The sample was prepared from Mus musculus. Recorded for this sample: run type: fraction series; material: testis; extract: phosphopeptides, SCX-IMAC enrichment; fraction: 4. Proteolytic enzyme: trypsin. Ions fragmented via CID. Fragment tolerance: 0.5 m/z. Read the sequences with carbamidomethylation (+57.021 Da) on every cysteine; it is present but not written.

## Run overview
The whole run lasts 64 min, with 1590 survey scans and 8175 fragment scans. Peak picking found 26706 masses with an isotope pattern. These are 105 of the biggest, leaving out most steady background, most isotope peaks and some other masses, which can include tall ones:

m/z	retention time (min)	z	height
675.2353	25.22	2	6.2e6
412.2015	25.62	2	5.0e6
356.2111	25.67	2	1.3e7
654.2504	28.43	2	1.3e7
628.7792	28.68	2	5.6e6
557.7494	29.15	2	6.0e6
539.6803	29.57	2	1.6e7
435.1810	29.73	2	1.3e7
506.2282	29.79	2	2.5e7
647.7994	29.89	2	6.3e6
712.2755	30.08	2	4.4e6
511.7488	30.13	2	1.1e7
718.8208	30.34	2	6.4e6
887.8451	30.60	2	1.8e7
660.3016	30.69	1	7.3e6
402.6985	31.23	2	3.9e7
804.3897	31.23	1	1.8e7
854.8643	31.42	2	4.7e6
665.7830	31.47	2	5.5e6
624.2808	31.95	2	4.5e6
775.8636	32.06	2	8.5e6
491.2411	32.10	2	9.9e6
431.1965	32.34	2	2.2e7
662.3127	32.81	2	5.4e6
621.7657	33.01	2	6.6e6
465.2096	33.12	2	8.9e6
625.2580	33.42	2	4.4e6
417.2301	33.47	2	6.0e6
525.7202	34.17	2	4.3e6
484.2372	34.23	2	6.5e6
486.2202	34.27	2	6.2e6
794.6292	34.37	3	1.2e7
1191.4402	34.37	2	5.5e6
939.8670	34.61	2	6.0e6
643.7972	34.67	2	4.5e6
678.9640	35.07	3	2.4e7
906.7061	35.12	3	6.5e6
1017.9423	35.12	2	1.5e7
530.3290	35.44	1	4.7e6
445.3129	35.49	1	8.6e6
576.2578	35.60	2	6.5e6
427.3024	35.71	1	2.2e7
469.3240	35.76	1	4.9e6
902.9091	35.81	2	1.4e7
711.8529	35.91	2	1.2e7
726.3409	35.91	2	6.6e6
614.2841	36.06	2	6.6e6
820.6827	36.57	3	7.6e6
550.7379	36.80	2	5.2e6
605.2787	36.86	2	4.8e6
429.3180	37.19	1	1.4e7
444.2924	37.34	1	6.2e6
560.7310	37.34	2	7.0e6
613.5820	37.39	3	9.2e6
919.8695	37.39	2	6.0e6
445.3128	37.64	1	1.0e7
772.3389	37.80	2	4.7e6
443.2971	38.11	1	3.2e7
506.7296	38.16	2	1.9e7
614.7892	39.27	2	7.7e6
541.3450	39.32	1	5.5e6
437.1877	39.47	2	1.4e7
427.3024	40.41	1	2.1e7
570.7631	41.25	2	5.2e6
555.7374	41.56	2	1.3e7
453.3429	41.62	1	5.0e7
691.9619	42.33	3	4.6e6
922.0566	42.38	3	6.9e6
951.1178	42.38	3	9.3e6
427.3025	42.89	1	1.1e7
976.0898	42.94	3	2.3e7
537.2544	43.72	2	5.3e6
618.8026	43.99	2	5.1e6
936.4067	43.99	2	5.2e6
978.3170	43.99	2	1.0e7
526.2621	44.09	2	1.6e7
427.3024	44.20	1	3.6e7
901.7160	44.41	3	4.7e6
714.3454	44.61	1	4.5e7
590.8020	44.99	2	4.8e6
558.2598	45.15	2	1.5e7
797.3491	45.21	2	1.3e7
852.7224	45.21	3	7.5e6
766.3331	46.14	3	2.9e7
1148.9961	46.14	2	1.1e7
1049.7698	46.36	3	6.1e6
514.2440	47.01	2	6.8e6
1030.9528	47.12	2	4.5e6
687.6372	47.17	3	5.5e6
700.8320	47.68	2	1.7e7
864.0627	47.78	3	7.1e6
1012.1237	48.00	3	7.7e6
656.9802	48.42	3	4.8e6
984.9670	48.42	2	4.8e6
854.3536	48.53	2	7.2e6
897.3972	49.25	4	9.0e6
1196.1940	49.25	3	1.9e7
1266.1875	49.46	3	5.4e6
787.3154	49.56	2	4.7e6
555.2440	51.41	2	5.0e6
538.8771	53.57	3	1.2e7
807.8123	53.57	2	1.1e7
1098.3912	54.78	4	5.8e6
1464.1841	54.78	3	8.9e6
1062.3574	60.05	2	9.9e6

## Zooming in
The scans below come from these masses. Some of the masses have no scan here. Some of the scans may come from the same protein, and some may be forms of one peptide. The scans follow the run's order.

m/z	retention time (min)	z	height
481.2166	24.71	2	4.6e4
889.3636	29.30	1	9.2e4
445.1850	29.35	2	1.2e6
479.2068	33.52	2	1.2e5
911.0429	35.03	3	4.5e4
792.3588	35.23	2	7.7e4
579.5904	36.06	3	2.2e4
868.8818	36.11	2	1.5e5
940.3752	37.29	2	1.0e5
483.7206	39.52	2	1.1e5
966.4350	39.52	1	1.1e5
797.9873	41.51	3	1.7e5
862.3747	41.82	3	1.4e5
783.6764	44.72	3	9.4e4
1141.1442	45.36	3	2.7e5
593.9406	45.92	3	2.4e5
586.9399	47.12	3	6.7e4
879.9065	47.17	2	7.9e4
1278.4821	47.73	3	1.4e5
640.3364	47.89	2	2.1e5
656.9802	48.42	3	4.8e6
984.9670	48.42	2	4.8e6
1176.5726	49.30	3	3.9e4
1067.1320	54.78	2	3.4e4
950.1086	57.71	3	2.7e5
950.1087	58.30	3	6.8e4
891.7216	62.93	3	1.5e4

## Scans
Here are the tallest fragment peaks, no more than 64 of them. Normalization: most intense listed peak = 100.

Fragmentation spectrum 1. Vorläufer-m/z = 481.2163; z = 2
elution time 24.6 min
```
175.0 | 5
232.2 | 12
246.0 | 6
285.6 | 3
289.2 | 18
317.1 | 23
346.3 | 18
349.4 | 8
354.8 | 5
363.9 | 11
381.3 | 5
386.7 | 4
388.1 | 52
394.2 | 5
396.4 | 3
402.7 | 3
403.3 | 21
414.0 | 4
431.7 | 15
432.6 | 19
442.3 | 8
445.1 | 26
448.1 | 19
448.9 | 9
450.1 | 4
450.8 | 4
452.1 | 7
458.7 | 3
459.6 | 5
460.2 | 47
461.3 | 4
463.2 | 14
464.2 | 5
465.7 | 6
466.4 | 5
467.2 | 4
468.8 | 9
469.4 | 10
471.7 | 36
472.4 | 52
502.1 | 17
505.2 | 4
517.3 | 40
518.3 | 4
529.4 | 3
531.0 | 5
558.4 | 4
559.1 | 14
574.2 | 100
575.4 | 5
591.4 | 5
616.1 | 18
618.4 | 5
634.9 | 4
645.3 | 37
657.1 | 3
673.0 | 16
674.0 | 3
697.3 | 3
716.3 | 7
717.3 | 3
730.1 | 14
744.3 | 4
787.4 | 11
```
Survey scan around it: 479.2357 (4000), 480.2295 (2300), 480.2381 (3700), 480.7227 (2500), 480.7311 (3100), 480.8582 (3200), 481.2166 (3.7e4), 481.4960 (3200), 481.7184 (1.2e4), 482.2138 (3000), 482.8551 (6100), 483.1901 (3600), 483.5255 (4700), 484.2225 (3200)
Labelled peaks: none made
Match: no reliable match

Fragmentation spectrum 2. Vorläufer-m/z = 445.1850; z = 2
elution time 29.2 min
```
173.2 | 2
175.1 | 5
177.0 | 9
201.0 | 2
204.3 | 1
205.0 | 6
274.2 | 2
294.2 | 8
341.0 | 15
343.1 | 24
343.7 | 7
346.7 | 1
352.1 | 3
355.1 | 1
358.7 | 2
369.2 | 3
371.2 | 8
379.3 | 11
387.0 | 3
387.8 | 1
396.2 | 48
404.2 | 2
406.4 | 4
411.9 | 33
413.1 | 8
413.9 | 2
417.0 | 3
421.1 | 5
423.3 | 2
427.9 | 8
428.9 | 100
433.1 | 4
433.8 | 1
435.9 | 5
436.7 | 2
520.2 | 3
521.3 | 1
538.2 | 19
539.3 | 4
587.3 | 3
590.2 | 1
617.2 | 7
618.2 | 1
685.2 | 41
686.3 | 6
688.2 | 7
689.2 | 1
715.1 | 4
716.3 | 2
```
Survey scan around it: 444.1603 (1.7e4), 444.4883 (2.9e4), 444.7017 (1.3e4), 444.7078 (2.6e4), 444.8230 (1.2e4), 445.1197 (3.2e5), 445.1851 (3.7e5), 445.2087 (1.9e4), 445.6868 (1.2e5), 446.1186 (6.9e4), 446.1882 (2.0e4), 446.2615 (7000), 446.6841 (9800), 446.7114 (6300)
Labelled peaks: 175.1 = y1, 371.2 = y3, 538.2 = y4, 685.2 = y5, 343.1 = y5^2+, 205.0 = b2, 352.1 = b3, 715.1 = b6, 520.2 = y4-H2O, 587.3 = y5-H3PO4, 294.2 = y5-H3PO4^2+, 421.1 = b4-H3PO4, 617.2 = b6-H3PO4, 177.0 = a2, 396.2 = prec-H3PO4^2+, 521.3 = y4-H2O 13C, 539.3 = y4 13C, 618.2 = b6-H3PO4 13C, 686.3 = y5 13C, 716.3 = b6 13C
Match: GFM[+15.9949]S[+79.9663]PVR
How sure: almost certain, 99%
From: Testicular spindle-associated protein SHCBP1L (Shcbp1l, Q3TTP0)

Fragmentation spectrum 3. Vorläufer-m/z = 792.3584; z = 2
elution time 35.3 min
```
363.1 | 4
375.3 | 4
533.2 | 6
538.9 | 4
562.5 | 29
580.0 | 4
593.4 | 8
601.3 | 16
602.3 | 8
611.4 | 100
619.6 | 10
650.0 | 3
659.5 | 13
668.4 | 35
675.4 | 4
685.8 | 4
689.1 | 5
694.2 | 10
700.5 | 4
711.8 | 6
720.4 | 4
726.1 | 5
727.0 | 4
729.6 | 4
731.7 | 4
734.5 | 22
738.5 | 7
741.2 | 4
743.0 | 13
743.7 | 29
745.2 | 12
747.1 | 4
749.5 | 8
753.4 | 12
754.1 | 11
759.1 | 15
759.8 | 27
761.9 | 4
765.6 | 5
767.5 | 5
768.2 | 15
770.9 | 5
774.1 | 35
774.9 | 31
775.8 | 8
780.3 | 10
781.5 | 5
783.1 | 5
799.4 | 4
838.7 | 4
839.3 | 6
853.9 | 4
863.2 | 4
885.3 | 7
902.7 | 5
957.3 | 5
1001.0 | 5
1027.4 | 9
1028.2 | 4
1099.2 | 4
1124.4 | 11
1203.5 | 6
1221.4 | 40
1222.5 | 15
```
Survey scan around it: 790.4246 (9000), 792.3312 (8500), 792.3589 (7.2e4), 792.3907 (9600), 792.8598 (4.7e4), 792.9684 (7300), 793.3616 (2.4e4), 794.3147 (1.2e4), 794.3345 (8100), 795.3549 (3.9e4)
Labelled peaks: 601.3 = y5, 768.2 = y6, 839.3 = y7, 1027.4 = y9, 1124.4 = y10, 1221.4 = y11, 611.4 = y11^2+, 668.4 = y12^2+, 363.1 = b3, 745.2 = b7, 741.2 = y7-H3PO4, 1203.5 = y11-H2O, 885.3 = b9-H3PO4, 562.5 = y11-H3PO4^2+ or y10^2+, 743.7 = prec-H3PO4^2+, 602.3 = y5 13C, 1028.2 = y9 13C, 1222.5 = y11 13C
Match: FTNPPSTAS[+79.9663]PESLR
How sure: almost certain, 99%
From: RIKEN cDNA 4930579F01 gene (4930579F01Rik, A0A5F8MPV9)

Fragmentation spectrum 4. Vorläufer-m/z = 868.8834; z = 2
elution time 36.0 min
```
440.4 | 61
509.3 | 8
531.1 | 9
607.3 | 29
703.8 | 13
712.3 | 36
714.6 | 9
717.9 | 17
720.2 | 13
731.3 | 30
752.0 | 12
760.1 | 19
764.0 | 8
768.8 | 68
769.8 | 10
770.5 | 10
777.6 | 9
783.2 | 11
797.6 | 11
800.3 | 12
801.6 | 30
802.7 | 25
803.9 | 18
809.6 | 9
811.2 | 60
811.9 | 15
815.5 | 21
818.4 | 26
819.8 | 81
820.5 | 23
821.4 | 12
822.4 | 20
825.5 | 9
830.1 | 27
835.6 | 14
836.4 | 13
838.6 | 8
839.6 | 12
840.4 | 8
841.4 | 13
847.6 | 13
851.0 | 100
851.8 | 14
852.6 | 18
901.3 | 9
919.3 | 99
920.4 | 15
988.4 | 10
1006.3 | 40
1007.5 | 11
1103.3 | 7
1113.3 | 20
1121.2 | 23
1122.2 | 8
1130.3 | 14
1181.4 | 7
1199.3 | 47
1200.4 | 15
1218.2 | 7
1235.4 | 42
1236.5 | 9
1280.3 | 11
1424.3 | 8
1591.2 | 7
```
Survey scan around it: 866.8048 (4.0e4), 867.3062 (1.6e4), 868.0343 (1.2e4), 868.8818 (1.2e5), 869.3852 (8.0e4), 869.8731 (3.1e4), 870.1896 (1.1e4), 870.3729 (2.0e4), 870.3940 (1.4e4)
Labelled peaks: 440.4 = y4, 607.3 = y5, 822.4 = y7, 919.3 = y8, 1006.3 = y9, 1121.2 = y10, 1235.4 = y11, 712.3 = y13^2+, 768.8 = y14^2+, 731.3 = b7, 818.4 = b8, 1130.3 = b11, 509.3 = y5-H3PO4, 901.3 = y8-H2O, 988.4 = y9-H2O, 1103.3 = y10-H2O, 1218.2 = y11-NH3, 800.3 = b8-H2O, 1113.3 = b11-NH3, 1199.3 = b12-H3PO4, 1280.3 = b12-NH3, 819.8 = prec-H3PO4^2+, 920.4 = y8 13C, 1122.2 = y10 13C, 1200.4 = b12-H3PO4 13C, 1236.5 = y11 13C
Match: AELGMNDSPSQS[+79.9663]PPVK
How sure: almost certain, 99%
From: Acetyl-coenzyme A synthetase, cytoplasmic (Acss2, Q9QXG4)

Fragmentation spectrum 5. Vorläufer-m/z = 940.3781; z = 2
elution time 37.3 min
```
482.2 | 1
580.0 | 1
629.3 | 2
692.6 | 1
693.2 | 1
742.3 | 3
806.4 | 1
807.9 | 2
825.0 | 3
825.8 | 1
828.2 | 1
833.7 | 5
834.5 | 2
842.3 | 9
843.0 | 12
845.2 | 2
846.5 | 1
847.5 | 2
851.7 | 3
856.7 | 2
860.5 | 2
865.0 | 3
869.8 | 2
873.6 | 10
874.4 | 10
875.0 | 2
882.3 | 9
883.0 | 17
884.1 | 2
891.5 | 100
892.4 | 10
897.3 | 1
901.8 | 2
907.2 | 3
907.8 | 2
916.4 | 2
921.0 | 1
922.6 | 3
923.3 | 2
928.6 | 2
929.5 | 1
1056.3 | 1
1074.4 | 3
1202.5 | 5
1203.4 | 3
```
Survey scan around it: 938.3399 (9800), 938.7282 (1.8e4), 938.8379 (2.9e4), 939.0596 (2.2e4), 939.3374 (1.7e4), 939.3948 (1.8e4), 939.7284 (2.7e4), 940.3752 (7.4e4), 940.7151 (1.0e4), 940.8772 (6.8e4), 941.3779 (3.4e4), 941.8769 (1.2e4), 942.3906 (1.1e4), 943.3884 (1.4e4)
Labelled peaks: 1074.4 = y10, 1202.5 = y11, 891.5 = prec-H3PO4^2+, 1203.4 = y11 13C
Match: S[+79.9663]TES[+79.9663]IKSAASETYMSK
How sure: more likely than not, 65%
Other possibilities: S[+79.9663]T[+79.9663]ESIKSAASETYMSK (less likely, 15%); ST[+79.9663]ES[+79.9663]IKSAASETYMSK (less likely, 5%); something unlisted (less likely, 15%)
From: SLIT-ROBO Rho GTPase-activating protein 3 (Srgap3, Q812A2)

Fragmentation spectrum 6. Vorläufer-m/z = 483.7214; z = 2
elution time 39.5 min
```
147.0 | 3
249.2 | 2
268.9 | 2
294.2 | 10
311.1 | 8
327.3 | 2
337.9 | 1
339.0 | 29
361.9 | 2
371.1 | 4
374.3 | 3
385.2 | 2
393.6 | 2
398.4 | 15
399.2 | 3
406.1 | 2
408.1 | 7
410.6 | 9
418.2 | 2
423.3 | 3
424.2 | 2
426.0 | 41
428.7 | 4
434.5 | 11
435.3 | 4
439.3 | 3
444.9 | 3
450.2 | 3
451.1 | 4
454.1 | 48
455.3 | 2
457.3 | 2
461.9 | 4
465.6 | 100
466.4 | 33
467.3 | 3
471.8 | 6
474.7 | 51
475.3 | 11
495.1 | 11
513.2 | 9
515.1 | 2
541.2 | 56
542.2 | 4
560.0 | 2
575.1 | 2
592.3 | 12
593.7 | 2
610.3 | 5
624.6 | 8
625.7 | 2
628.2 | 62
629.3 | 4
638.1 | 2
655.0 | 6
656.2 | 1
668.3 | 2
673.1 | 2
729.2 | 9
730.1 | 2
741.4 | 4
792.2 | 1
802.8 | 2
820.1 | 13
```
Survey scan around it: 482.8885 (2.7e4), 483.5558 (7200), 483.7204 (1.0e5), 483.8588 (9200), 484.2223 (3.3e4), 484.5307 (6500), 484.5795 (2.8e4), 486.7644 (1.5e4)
Labelled peaks: 147.0 = y1, 294.2 = y2, 454.1 = y3, 541.2 = y4, 628.2 = y5, 741.4 = y6, 371.1 = y6^2+, 339.0 = b3, 426.0 = b4, 513.2 = b5, 820.1 = b7, 610.3 = y5-H2O, 408.1 = b4-H2O, 495.1 = b5-H2O, 311.1 = a3, 474.7 = prec-H2O^2+, 455.3 = y3 13C, 542.2 = y4 13C, 629.3 = y5 13C
Match: [-17.0265]-QNLSSCFK
How sure: almost certain, 99%
From: Testicular spindle-associated protein SHCBP1L (Shcbp1l, Q3TTP0)

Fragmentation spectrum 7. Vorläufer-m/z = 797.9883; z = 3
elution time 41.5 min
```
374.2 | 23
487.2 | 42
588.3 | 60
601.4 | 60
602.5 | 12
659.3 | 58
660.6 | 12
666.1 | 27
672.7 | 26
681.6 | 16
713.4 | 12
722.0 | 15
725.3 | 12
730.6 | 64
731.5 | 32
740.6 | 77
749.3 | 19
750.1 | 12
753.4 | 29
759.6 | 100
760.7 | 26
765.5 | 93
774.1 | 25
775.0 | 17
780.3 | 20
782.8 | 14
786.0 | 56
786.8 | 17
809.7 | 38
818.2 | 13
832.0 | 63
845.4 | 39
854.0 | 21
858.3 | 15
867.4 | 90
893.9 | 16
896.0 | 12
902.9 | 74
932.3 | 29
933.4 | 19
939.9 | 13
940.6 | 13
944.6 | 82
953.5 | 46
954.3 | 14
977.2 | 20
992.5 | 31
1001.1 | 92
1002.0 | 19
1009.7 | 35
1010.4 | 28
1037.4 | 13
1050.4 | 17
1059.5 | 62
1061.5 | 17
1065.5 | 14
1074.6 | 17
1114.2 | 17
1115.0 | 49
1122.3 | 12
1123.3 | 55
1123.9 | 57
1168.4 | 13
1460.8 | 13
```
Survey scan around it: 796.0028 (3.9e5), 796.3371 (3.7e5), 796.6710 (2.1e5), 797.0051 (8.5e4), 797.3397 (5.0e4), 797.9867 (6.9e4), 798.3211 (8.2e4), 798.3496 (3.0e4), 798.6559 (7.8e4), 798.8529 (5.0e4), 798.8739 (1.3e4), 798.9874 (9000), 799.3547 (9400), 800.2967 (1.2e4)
Labelled peaks: 374.2 = y3, 487.2 = y4, 588.3 = y5, 659.3 = y6, 845.4 = y8, 932.3 = y9, 1061.5 = y10, 939.9 = y16^2+, 1168.4 = b10, 666.1 = b11^2+, 730.6 = b12^2+, 774.1 = b13^2+, 832.0 = b14^2+, 867.4 = b15^2+, 902.9 = b16^2+, 953.5 = b17^2+, 1009.7 = b18^2+, 1059.5 = b19^2+, 1123.9 = b20^2+, 713.4 = y7-NH3, 681.6 = b12-H3PO4^2+, 725.3 = b13-H3PO4^2+, 782.8 = b14-H3PO4^2+, 818.2 = b15-H3PO4^2+, 858.3 = b15-H2O^2+, 854.0 = b16-H3PO4^2+, 893.9 = b16-H2O^2+, 1050.4 = b19-H2O^2+, 1074.6 = b20-H3PO4^2+, 765.5 = prec-H3PO4^3+, 933.4 = y9 13C
Match: TGS[+79.9663]TSS[+79.9663]KEDDYESDAATIVQK
How sure: less likely, 15%
Other possibilities: TGS[+79.9663]TSSKEDDY[+79.9663]ESDAATIVQK (less likely, 15%); T[+79.9663]GSTSS[+79.9663]KEDDYESDAATIVQK (less likely, 10%); TGSTS[+79.9663]S[+79.9663]KEDDYESDAATIVQK (less likely, 10%); something unlisted (about even, 50%)
From: E3 ubiquitin-protein ligase UBR4 (Ubr4, A2AN08), if the peptide is right

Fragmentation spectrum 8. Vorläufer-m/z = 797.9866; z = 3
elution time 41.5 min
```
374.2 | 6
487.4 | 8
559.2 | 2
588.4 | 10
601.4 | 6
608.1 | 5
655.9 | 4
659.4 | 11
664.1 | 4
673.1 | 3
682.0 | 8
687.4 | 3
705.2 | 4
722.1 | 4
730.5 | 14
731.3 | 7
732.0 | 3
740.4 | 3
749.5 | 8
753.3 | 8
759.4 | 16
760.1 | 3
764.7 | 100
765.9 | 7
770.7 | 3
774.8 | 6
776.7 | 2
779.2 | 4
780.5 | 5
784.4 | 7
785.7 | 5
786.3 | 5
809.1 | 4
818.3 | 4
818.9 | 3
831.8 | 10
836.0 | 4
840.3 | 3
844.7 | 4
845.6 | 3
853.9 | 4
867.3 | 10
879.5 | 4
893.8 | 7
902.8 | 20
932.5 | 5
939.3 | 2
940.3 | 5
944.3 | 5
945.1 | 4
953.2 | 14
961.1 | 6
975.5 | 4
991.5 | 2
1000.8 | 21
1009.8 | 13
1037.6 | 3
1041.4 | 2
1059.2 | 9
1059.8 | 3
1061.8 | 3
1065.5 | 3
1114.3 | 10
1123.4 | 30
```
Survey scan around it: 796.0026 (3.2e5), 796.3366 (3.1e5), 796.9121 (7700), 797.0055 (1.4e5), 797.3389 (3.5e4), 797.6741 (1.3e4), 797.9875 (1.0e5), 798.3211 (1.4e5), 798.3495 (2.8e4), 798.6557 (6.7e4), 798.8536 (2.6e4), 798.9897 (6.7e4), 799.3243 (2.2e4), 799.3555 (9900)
Labelled peaks: 374.2 = y3, 487.4 = y4, 588.4 = y5, 659.4 = y6, 730.5 = y7, 932.5 = y9, 831.8 = b14^2+, 867.3 = b15^2+, 902.8 = b16^2+, 953.2 = b17^2+, 1009.8 = b18^2+, 1059.2 = b19^2+, 1123.4 = b20^2+, 840.3 = b8-H3PO4, 682.0 = b12-H3PO4^2+, 818.3 = b15-H3PO4^2+, 853.9 = b16-H3PO4^2+, 961.1 = b18-H3PO4^2+
Match: TGS[+79.9663]TSS[+79.9663]KEDDYESDAATIVQK
How sure: less likely, 15%
Other possibilities: TGS[+79.9663]TS[+79.9663]SKEDDYESDAATIVQK (less likely, 15%); TGSTS[+79.9663]S[+79.9663]KEDDYESDAATIVQK (less likely, 10%); T[+79.9663]GSTSS[+79.9663]KEDDYESDAATIVQK (less likely, 10%); something unlisted (about even, 50%)
From: E3 ubiquitin-protein ligase UBR4 (Ubr4, A2AN08), if the peptide is right

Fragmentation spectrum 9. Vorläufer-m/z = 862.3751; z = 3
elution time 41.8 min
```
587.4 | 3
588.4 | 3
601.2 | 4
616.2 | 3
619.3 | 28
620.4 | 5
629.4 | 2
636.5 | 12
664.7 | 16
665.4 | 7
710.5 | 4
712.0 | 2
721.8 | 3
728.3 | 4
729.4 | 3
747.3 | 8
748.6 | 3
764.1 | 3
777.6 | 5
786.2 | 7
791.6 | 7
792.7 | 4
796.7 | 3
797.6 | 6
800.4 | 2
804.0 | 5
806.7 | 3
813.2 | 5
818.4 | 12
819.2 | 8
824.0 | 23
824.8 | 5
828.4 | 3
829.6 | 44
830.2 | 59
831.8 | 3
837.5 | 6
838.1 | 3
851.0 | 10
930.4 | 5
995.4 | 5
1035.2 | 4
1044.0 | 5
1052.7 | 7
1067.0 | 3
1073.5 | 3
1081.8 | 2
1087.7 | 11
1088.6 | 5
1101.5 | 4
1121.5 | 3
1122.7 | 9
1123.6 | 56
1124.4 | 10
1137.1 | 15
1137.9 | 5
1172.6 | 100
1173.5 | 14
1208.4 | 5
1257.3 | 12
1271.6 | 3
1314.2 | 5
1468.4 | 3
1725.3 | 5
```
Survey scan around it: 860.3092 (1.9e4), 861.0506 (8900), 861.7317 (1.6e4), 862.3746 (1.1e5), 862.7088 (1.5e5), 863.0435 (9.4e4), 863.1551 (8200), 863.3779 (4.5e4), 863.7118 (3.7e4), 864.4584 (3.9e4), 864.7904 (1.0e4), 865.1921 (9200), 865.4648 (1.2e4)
Labelled peaks: 619.3 = y5, 747.3 = y6, 1271.6 = y10, 636.5 = y10^2+, 664.7 = y11^2+, 1044.0 = y17^2+, 1101.5 = y18^2+, 1137.1 = y19^2+, 1172.6 = y20^2+, 1257.3 = b11, 629.4 = b11^2+, 601.2 = y5-H2O, 587.4 = y10-H3PO4^2+, 930.4 = y16-H3PO4^2+, 1087.7 = y19-H3PO4^2+, 1123.6 = y20-H3PO4^2+, 1122.7 = b20-H3PO4^2+, 829.6 = prec-H3PO4^3+, 620.4 = y5 13C
Match: LQAADEEEELEGPPS[+79.9663]YKPPT[+79.9663]PK
How sure: highly likely, 85%
Other possibilities: LQAADEEEELEGPPSY[+79.9663]KPPT[+79.9663]PK (less likely, 15%)
From: Nectin-2 (Nectin2, P32507)

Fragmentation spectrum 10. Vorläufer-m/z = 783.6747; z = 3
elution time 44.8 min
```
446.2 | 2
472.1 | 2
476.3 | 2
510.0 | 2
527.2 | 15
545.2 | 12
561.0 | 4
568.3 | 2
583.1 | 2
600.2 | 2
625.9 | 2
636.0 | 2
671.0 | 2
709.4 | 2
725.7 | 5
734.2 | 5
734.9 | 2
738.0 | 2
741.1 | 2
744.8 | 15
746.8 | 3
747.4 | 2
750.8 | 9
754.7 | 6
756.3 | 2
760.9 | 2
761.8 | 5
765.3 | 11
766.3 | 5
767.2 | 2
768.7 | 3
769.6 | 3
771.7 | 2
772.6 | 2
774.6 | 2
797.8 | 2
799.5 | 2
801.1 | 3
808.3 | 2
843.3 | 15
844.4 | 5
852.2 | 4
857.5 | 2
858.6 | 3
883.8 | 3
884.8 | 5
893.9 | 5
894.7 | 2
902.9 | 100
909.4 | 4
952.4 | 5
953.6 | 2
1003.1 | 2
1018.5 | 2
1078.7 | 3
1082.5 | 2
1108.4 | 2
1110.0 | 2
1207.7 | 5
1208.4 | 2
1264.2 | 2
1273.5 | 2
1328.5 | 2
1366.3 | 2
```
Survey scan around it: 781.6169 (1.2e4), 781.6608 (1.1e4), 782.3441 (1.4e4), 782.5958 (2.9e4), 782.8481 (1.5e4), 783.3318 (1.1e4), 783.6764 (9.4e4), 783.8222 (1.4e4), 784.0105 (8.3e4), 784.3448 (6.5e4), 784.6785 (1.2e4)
Labelled peaks: 746.8 = y13^2+, 902.9 = y16^2+, 952.4 = y17^2+, 545.2 = b5, 857.5 = b8, 761.8 = y14-H3PO4^2+, 527.2 = b5-H2O, 750.8 = prec-H3PO4^3+
Match: NTETVPSQNNSGSSS[+79.9663]PVFNFR
How sure: about even, 50%
Other possibilities: NTETVPSQNNSGS[+79.9663]SSPVFNFR (less likely, 15%); NTETVPSQNNSGSS[+79.9663]SPVFNFR (less likely, 15%); NTETVPSQNNS[+79.9663]GSSSPVFNFR (less likely, 10%)
From: Calmodulin-regulated spectrin-associated protein 3 (Camsap3, Q80VC9)

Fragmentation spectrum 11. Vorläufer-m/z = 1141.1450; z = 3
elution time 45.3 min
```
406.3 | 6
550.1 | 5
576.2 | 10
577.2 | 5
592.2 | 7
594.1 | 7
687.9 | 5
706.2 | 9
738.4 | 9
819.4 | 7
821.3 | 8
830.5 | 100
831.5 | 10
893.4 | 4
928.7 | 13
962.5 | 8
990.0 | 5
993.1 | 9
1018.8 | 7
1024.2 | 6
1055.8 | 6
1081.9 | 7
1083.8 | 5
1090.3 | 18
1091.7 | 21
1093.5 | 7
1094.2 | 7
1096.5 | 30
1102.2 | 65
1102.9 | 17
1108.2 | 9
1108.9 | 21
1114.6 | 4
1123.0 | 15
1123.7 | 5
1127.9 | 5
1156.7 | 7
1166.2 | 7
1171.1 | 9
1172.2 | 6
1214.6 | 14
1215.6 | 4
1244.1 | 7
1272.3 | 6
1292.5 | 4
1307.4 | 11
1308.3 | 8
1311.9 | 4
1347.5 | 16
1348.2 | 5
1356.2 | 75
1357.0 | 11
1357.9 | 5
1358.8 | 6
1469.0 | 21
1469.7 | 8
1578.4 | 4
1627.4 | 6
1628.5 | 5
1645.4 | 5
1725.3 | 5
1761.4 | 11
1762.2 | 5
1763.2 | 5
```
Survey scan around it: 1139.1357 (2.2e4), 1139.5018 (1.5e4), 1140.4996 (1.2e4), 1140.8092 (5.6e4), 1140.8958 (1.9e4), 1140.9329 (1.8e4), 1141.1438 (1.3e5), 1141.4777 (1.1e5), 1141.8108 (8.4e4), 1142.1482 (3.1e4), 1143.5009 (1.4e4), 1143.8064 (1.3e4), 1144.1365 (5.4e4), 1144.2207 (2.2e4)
Labelled peaks: 592.2 = y5, 706.2 = y6, 819.4 = y7, 1090.3 = y10, 687.9 = y13^2+, 738.4 = y14^2+, 830.5 = y16^2+, 928.7 = y18^2+, 1171.1 = y22^2+, 1214.6 = y23^2+, 1307.4 = y25^2+, 1356.2 = y26^2+, 1469.0 = y28^2+, 993.1 = b9, 576.2 = b11^2+, 1761.4 = b16, 821.3 = y16-H2O^2+, 1645.4 = b15-NH3, 1292.5 = b25-H2O^2+, 1347.5 = y26-NH3^2+ or y26-H2O^2+, 1108.2 = prec-H3PO4^3+
Match: ESTS[+79.9663]PKPADSACSS[+79.9663]PVPSTGKVEAALNADACR selected as M+1
How sure: about even, 50%
Other possibilities: ES[+79.9663]TSPKPADSACSS[+79.9663]PVPSTGKVEAALNADACR selected as M+1 (less likely, 15%); ESTS[+79.9663]PKPADSACS[+79.9663]SPVPSTGKVEAALNADACR selected as M+1 (less likely, 10%); EST[+79.9663]SPKPADSACSS[+79.9663]PVPSTGKVEAALNADACR selected as M+1 (less likely, 5%); something unlisted (less likely, 20%)
From: Sentrin-specific protease 6 (Senp6, Q6P7W0)

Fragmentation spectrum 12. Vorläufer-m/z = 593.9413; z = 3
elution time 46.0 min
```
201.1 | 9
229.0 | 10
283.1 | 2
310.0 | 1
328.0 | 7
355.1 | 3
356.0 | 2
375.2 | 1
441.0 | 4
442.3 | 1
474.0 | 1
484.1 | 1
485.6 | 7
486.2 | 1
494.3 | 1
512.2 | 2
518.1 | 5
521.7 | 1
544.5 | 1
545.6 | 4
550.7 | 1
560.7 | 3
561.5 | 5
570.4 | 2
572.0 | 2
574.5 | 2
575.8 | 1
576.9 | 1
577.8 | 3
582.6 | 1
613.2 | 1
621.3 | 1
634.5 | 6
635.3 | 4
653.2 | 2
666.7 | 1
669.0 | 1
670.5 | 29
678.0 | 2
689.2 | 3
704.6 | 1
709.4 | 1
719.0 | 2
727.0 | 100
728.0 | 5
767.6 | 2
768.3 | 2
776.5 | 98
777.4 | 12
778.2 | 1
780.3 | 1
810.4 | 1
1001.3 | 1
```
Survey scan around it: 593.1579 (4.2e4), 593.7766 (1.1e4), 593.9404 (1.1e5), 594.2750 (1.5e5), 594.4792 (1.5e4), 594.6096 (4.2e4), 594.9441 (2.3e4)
Labelled peaks: 355.1 = y3, 485.6 = y8^2+, 577.8 = y10^2+, 634.5 = y11^2+, 670.5 = y12^2+, 727.0 = y13^2+, 776.5 = y14^2+, 518.1 = y14^3+, 229.0 = b2, 328.0 = b3, 512.2 = b5, 689.2 = y6-NH3, 201.1 = a2
Match: DLVLANLAS[+79.9663]PSS[+79.9663]PAHK
How sure: more likely than not, 70%
Other possibilities: DLVLANLASPS[+79.9663]S[+79.9663]PAHK (less likely, 25%)
From: Telomeric repeat-binding factor 2 (Terf2, O35144)

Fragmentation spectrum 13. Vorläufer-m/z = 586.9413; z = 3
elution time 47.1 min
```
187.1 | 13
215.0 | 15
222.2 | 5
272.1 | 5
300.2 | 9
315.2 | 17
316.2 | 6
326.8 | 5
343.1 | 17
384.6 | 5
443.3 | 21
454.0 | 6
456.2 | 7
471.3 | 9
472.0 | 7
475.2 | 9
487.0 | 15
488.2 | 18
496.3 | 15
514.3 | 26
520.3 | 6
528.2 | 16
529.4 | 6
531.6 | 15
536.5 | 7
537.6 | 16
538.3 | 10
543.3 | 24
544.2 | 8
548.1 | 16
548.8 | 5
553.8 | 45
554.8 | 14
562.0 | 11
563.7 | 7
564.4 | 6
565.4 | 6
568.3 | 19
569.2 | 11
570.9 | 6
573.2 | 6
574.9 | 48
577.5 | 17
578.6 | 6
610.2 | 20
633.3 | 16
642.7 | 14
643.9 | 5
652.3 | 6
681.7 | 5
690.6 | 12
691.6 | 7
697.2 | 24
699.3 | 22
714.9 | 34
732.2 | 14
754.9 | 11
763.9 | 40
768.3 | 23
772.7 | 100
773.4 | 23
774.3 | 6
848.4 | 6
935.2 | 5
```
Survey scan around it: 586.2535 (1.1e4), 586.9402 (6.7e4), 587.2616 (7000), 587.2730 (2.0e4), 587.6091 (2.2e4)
Labelled peaks: 443.3 = y4, 222.2 = y4^2+, 610.2 = y5, 697.2 = y6, 768.3 = y7, 514.3 = y10^2+, 563.7 = y11^2+, 642.7 = y13^2+, 699.3 = y14^2+, 772.7 = y15^2+, 215.0 = b2, 475.2 = b4, 633.3 = b6, 496.3 = b10^2+, 531.6 = b11^2+, 272.1 = y2-NH3, 300.2 = y6-H3PO4^2+, 763.9 = y15-H2O^2+, 187.1 = a2
Match: DVFLSAVSTAASS[+79.9663]PGNR
How sure: almost certain, 98%
From: Tudor domain-containing protein 7 (Tdrd7, Q8K1H1)

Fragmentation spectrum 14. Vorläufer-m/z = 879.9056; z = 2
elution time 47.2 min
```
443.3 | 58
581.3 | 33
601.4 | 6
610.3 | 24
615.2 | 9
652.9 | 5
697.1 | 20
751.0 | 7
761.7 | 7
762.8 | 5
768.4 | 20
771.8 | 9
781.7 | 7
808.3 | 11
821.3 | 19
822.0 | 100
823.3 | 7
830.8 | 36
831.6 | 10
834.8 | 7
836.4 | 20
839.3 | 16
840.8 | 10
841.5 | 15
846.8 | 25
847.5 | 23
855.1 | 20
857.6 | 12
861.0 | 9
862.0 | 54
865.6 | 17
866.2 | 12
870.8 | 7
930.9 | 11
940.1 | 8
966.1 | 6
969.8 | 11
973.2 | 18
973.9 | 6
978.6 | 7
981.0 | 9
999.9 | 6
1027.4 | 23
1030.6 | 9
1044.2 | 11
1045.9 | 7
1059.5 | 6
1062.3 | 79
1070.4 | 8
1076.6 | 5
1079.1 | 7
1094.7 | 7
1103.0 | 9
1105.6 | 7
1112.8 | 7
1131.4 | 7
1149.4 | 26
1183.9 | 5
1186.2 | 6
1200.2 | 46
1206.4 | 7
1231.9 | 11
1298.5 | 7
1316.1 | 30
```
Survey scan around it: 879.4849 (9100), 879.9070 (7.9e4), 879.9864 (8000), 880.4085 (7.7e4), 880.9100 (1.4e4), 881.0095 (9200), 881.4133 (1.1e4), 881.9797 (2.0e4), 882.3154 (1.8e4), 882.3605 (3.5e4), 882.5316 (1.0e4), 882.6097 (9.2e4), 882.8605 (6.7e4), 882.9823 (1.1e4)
Same neutral mass as scan 13, in a different charge state and at about the same time. Recurring here: scan 13's y4, y5, y6 and y7.
Labelled peaks: 443.3 = y4, 610.3 = y5, 697.1 = y6, 768.4 = y7, 839.3 = y8, 1027.4 = y10, 1062.3 = b11, 1149.4 = b12, 821.3 = y8-H2O, 615.2 = b6-H2O, 1131.4 = b12-H2O, 1298.5 = b13-H2O, 830.8 = prec-H3PO4^2+, 870.8 = prec-H2O^2+
Match: DVFLSAVSTAASS[+79.9663]PGNR
How sure: almost certain, 99%
From: Tudor domain-containing protein 7 (Tdrd7, Q8K1H1)

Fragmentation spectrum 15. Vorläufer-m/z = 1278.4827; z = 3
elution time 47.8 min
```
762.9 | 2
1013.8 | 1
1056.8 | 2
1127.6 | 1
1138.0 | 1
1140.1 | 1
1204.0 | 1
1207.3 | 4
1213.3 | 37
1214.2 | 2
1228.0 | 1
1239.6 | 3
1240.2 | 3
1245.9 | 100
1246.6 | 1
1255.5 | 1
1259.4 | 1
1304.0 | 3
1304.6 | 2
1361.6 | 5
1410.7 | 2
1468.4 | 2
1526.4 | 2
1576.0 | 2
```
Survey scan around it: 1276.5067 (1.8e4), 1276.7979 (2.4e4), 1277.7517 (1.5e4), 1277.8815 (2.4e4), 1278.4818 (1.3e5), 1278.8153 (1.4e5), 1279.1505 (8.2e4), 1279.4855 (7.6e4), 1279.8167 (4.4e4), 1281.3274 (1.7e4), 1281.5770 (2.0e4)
Labelled peaks: 762.9 = y11^2+, 1304.0 = y20^2+, 1361.6 = y21^2+, 1526.4 = y24^2+, 1245.9 = prec-H3PO4^3+
Match: [+42.0106]-S[+79.9663]DEDDVDDVDAEQDEVES[+79.9663]DKEIEEWEDYRK
How sure: more likely than not, 75%
Other possibilities: [+42.0106]-S[+79.9663]DEDDVDDVDAEQDEVESDKEIEEWEDY[+79.9663]RK (less likely, 15%)
From: Leucine-rich repeat-containing protein 23 (Lrrc23, O35125)

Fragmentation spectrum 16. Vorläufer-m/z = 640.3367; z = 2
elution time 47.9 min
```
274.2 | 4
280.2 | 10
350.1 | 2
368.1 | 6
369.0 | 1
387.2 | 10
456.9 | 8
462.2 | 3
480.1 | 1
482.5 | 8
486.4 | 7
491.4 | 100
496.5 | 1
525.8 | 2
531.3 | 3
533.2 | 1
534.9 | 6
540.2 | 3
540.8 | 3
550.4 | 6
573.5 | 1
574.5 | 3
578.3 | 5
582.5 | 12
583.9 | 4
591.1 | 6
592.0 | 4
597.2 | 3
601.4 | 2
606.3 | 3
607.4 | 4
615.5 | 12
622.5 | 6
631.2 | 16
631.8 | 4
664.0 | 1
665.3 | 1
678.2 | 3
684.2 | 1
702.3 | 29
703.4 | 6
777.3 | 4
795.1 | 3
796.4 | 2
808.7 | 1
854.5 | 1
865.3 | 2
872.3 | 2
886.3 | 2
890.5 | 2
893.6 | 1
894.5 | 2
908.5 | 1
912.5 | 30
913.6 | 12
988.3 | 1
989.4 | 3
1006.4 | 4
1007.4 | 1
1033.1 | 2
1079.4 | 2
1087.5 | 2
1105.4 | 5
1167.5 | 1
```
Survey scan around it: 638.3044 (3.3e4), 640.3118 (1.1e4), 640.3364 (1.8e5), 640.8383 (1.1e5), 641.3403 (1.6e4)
Labelled peaks: 274.2 = y2, 387.2 = y3, 486.4 = y4, 615.5 = y5, 702.3 = y6, 912.5 = y8, 456.9 = y8^2+, 540.2 = y9^2+, 583.9 = y10^2+, 368.1 = b3, 578.3 = b5, 1006.4 = b9, 1105.4 = b10, 597.2 = y5-H2O, 491.4 = y9-H3PO4^2+, 534.9 = y10-H3PO4^2+, 350.1 = b3-H2O, 908.5 = b9-H3PO4, 1087.5 = b10-H2O, 631.2 = prec-H2O^2+, 369.0 = b3 13C, 703.4 = y6 13C, 913.6 = y8 13C
Match: LSS[+79.9663]PLSEVIVR
How sure: almost certain, 99%
From: DNA topoisomerase 2-binding protein 1 (Topbp1, Q6ZQF0)

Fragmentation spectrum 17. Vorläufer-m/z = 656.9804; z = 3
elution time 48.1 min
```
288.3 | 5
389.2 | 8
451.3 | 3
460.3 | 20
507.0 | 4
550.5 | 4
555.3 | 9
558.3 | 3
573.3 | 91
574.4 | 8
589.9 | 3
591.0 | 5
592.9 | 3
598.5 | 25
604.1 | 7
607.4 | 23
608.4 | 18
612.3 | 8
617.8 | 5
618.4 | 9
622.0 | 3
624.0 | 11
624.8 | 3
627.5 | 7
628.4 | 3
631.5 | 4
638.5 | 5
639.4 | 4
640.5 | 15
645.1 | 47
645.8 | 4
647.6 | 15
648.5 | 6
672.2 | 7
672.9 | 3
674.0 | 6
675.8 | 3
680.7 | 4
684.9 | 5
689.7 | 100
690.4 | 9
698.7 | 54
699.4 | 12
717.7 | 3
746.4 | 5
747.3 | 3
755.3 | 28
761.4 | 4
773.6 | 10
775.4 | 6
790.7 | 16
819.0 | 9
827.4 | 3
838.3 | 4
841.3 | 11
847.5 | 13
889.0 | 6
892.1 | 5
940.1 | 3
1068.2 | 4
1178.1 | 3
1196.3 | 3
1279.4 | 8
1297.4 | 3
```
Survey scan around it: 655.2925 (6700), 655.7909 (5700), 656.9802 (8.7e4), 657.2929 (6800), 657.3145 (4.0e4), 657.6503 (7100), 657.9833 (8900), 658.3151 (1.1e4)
Labelled peaks: 288.3 = y2, 389.2 = y3, 460.3 = y4, 573.3 = y5, 773.6 = y7, 451.3 = y8^2+, 604.1 = b7, 1196.3 = b12, 1297.4 = b13, 698.7 = b14^2+, 755.3 = b15^2+, 790.7 = b16^2+, 555.3 = y5-H2O, 819.0 = y15-H2O^2+, 847.5 = y16-H2O^2+, 640.5 = b13-H2O^2+, 689.7 = b14-H2O^2+, 841.3 = b17^2+ or b10-H3PO4, 574.4 = y5 13C
Match: ASVGSDSS[+79.9663]PAEQTVLATLR
How sure: more likely than not, 75%
Other possibilities: ASVGSDS[+79.9663]SPAEQTVLATLR (less likely, 10%); ASVGS[+79.9663]DSSPAEQTVLATLR (less likely, 5%)
From: Testicular spindle-associated protein SHCBP1L (Shcbp1l, Q3TTP0)

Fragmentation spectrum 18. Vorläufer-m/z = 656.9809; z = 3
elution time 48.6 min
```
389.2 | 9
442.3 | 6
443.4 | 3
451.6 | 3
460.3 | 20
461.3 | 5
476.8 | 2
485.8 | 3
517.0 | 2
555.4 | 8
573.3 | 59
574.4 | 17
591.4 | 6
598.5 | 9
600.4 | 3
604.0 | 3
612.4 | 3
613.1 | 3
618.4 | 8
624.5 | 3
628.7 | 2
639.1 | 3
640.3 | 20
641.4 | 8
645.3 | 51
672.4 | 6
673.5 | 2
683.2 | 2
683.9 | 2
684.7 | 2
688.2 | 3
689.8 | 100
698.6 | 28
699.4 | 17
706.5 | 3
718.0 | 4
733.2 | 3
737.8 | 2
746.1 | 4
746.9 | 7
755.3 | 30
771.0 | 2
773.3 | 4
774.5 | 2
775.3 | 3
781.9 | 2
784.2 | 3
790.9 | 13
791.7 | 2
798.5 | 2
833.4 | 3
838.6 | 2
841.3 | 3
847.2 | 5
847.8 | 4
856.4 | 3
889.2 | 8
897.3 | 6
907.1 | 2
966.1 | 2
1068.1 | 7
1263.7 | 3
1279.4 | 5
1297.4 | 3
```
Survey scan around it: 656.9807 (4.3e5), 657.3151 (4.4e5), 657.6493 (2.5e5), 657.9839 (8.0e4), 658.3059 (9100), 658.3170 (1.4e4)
Labelled peaks: 389.2 = y3, 460.3 = y4, 573.3 = y5, 672.4 = y6, 683.2 = y12^2+, 856.4 = y16^2+, 598.5 = b12^2+, 1297.4 = b13, 698.6 = b14^2+, 755.3 = b15^2+, 790.9 = b16^2+, 555.4 = y5-H2O, 485.8 = b11-H3PO4^2+, 640.3 = b13-H2O^2+, 689.8 = b14-H2O^2+, 706.5 = b15-H3PO4^2+, 889.2 = b18-H2O^2+, 461.3 = y4 13C, 574.4 = y5 13C, 673.5 = y6 13C
Match: ASVGSDSS[+79.9663]PAEQTVLATLR
How sure: highly likely, 90%
Other possibilities: ASVGSDS[+79.9663]SPAEQTVLATLR (less likely, 5%)
From: Testicular spindle-associated protein SHCBP1L (Shcbp1l, Q3TTP0)

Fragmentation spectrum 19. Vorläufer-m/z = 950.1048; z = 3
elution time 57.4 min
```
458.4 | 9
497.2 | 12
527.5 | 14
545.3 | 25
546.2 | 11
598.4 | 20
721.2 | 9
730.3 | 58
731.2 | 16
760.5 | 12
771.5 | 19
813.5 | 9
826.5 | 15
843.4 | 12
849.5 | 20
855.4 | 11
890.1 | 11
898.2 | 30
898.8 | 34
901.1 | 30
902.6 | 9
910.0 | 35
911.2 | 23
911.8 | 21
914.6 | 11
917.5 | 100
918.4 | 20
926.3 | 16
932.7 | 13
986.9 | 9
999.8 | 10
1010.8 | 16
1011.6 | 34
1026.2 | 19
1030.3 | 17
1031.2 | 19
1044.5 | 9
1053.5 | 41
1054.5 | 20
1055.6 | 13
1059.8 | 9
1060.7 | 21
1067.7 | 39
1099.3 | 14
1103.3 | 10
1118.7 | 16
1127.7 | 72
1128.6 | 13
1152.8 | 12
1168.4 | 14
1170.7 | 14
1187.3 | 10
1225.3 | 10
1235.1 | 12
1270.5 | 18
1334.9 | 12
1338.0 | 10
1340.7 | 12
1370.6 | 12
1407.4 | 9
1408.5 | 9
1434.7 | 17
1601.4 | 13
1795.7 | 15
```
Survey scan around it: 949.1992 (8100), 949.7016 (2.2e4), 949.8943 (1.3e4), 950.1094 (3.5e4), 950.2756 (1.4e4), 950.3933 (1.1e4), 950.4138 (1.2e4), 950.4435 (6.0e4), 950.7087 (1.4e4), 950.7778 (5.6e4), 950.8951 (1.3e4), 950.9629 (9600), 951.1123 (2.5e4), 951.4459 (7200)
Labelled peaks: 458.4 = y3, 545.3 = y4, 730.3 = y6, 843.4 = y7, 1053.5 = y9, 1168.4 = y10, 1340.7 = y12, 721.2 = y13^2+, 826.5 = y15^2+, 910.0 = y16^2+, 1127.7 = y20^2+, 1407.4 = b11, 1795.7 = b15, 898.8 = b15^2+, 1059.8 = b18^2+, 1152.8 = b20^2+, 1338.0 = b23^2+, 901.1 = y16-H2O^2+, 497.2 = b4-H3PO4, 1099.3 = b9-H3PO4, 849.5 = b15-H3PO4^2+, 1010.8 = b18-H3PO4^2+, 917.5 = prec-H3PO4^3+, 546.2 = y4 13C, 731.2 = y6 13C, 1054.5 = y9 13C, 1408.5 = b11 13C
Match: LHYT[+79.9663]PPLQS[+79.9663]PITDGDPLLGQSPWR
How sure: highly likely, 95%
From: Protein lin-9 homolog (Lin9, Q8C735)

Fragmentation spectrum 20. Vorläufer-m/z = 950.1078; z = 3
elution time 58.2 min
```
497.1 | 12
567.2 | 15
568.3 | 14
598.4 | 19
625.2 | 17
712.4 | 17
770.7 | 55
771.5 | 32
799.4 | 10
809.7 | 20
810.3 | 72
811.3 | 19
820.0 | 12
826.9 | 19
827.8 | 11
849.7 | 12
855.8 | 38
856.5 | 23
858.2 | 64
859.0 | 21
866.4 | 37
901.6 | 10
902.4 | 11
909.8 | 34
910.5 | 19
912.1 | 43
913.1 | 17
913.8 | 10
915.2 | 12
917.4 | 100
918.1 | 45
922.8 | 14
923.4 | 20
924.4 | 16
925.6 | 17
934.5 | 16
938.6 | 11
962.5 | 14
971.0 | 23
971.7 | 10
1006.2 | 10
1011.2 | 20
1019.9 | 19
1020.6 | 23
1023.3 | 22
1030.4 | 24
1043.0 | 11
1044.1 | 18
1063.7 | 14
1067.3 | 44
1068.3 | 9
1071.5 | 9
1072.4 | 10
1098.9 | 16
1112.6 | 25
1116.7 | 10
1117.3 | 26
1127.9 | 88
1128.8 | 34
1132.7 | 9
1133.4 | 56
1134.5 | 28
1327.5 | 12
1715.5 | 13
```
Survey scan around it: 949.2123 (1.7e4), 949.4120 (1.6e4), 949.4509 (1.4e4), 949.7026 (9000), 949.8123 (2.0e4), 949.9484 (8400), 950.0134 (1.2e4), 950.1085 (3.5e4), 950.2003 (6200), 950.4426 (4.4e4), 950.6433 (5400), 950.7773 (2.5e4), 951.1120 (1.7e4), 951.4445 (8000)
Labelled peaks: 625.2 = y4, 810.3 = y6, 923.4 = y7, 1133.4 = y9, 866.4 = y15^2+, 909.8 = y16^2+, 1127.9 = y20^2+, 902.4 = b7, 1117.3 = b9, 1327.5 = b11, 1715.5 = b15, 1019.9 = b18^2+, 1112.6 = b20^2+, 497.1 = b4-H3PO4, 971.0 = b18-H3PO4^2+, 1063.7 = b20-H3PO4^2+, 567.2 = y9^2+ or a4, 712.4 = y13-H3PO4^2+ or y6-H3PO4, 858.2 = b15^2+ or b16-H3PO4^2+, 1030.4 = b8 or y18^2+, 917.4 = prec-H3PO4^3+, 811.3 = y6 13C, 1134.5 = y9 13C
Match: LHYT[+79.9663]PPLQSPITDGDPLLGQS[+79.9663]PWR
How sure: highly likely, 85%
Other possibilities: something unlisted (less likely, 15%)
From: Protein lin-9 homolog (Lin9, Q8C735)

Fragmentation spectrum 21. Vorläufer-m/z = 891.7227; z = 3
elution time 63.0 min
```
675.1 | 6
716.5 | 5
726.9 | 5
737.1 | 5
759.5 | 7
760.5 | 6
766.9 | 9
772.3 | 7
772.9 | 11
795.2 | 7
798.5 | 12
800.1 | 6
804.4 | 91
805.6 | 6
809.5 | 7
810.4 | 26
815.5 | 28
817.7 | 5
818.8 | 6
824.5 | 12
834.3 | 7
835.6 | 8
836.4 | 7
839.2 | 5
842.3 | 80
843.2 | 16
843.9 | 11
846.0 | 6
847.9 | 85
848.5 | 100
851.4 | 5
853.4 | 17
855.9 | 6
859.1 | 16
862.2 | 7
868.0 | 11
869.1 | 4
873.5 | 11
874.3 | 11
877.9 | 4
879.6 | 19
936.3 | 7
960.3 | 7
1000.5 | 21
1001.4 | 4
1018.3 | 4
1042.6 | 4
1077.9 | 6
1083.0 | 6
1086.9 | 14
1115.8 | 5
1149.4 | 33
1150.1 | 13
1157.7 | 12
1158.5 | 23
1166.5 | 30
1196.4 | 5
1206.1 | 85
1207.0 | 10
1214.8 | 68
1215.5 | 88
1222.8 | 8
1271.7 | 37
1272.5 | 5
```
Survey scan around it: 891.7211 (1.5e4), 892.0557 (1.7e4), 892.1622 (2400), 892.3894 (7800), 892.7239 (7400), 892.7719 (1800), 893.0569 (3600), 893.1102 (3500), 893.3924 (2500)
Labelled peaks: none made
Match: no peptide assigned

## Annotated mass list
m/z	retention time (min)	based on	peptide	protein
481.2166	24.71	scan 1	unlabelled	-
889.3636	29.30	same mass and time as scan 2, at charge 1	GFM[+15.9949]S[+79.9663]PVR	Shcbp1l
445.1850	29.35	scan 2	GFM[+15.9949]S[+79.9663]PVR	Shcbp1l
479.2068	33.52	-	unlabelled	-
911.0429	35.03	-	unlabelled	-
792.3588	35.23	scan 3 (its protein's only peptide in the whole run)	FTNPPSTAS[+79.9663]PESLR	RIKEN cDNA 4930579F01 gene (A0A5F8MPV9) (rests on one peptide)
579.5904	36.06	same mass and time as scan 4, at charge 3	AELGMNDSPSQS[+79.9663]PPVK	Acss2
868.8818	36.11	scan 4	AELGMNDSPSQS[+79.9663]PPVK	Acss2
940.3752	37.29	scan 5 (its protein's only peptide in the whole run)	S[+79.9663]TES[+79.9663]IKSAASETYMSK (site uncertain)	Srgap3 (rests on one peptide)
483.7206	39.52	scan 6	[-17.0265]-QNLSSCFK	Shcbp1l
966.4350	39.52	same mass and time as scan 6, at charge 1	[-17.0265]-QNLSSCFK	Shcbp1l
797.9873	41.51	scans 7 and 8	TGS[+79.9663]TSS[+79.9663]KEDDYESDAATIVQK (only a guess)	Ubr4, if the peptide is right
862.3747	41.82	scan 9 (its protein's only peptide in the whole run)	LQAADEEEELEGPPS[+79.9663]YKPPT[+79.9663]PK (site uncertain)	Nectin2 (rests on one peptide)
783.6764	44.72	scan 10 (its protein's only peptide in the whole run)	NTETVPSQNNSGSSS[+79.9663]PVFNFR (site uncertain)	Camsap3 (rests on one peptide)
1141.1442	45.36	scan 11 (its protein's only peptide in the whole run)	ESTS[+79.9663]PKPADSACSS[+79.9663]PVPSTGKVEAALNADACR selected as M+1 (site uncertain)	Senp6 (rests on one peptide)
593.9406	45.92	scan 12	DLVLANLAS[+79.9663]PSS[+79.9663]PAHK (site uncertain)	Terf2
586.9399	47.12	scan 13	DVFLSAVSTAASS[+79.9663]PGNR	Tdrd7
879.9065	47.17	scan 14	DVFLSAVSTAASS[+79.9663]PGNR	Tdrd7
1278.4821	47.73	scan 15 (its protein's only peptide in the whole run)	[+42.0106]-S[+79.9663]DEDDVDDVDAEQDEVES[+79.9663]DKEIEEWEDYRK (site uncertain)	Lrrc23 (rests on one peptide)
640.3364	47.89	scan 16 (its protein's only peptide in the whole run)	LSS[+79.9663]PLSEVIVR	Topbp1 (rests on one peptide)
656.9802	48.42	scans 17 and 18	ASVGSDSS[+79.9663]PAEQTVLATLR (site uncertain)	Shcbp1l
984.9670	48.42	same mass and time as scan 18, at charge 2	ASVGSDSS[+79.9663]PAEQTVLATLR (site uncertain)	Shcbp1l
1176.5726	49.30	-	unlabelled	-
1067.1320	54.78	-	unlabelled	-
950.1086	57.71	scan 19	LHYT[+79.9663]PPLQS[+79.9663]PITDGDPLLGQSPWR	Lin9
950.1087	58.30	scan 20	LHYT[+79.9663]PPLQSPITDGDPLLGQS[+79.9663]PWR	Lin9
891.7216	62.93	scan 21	unlabelled	-

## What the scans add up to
- Scans 2, 6, 17 and 18: 3 peptides of Testicular spindle-associated protein SHCBP1L (Shcbp1l, Q3TTP0). These scans cover residues 12-30, 39-45 and 178-185 of its 639 residues.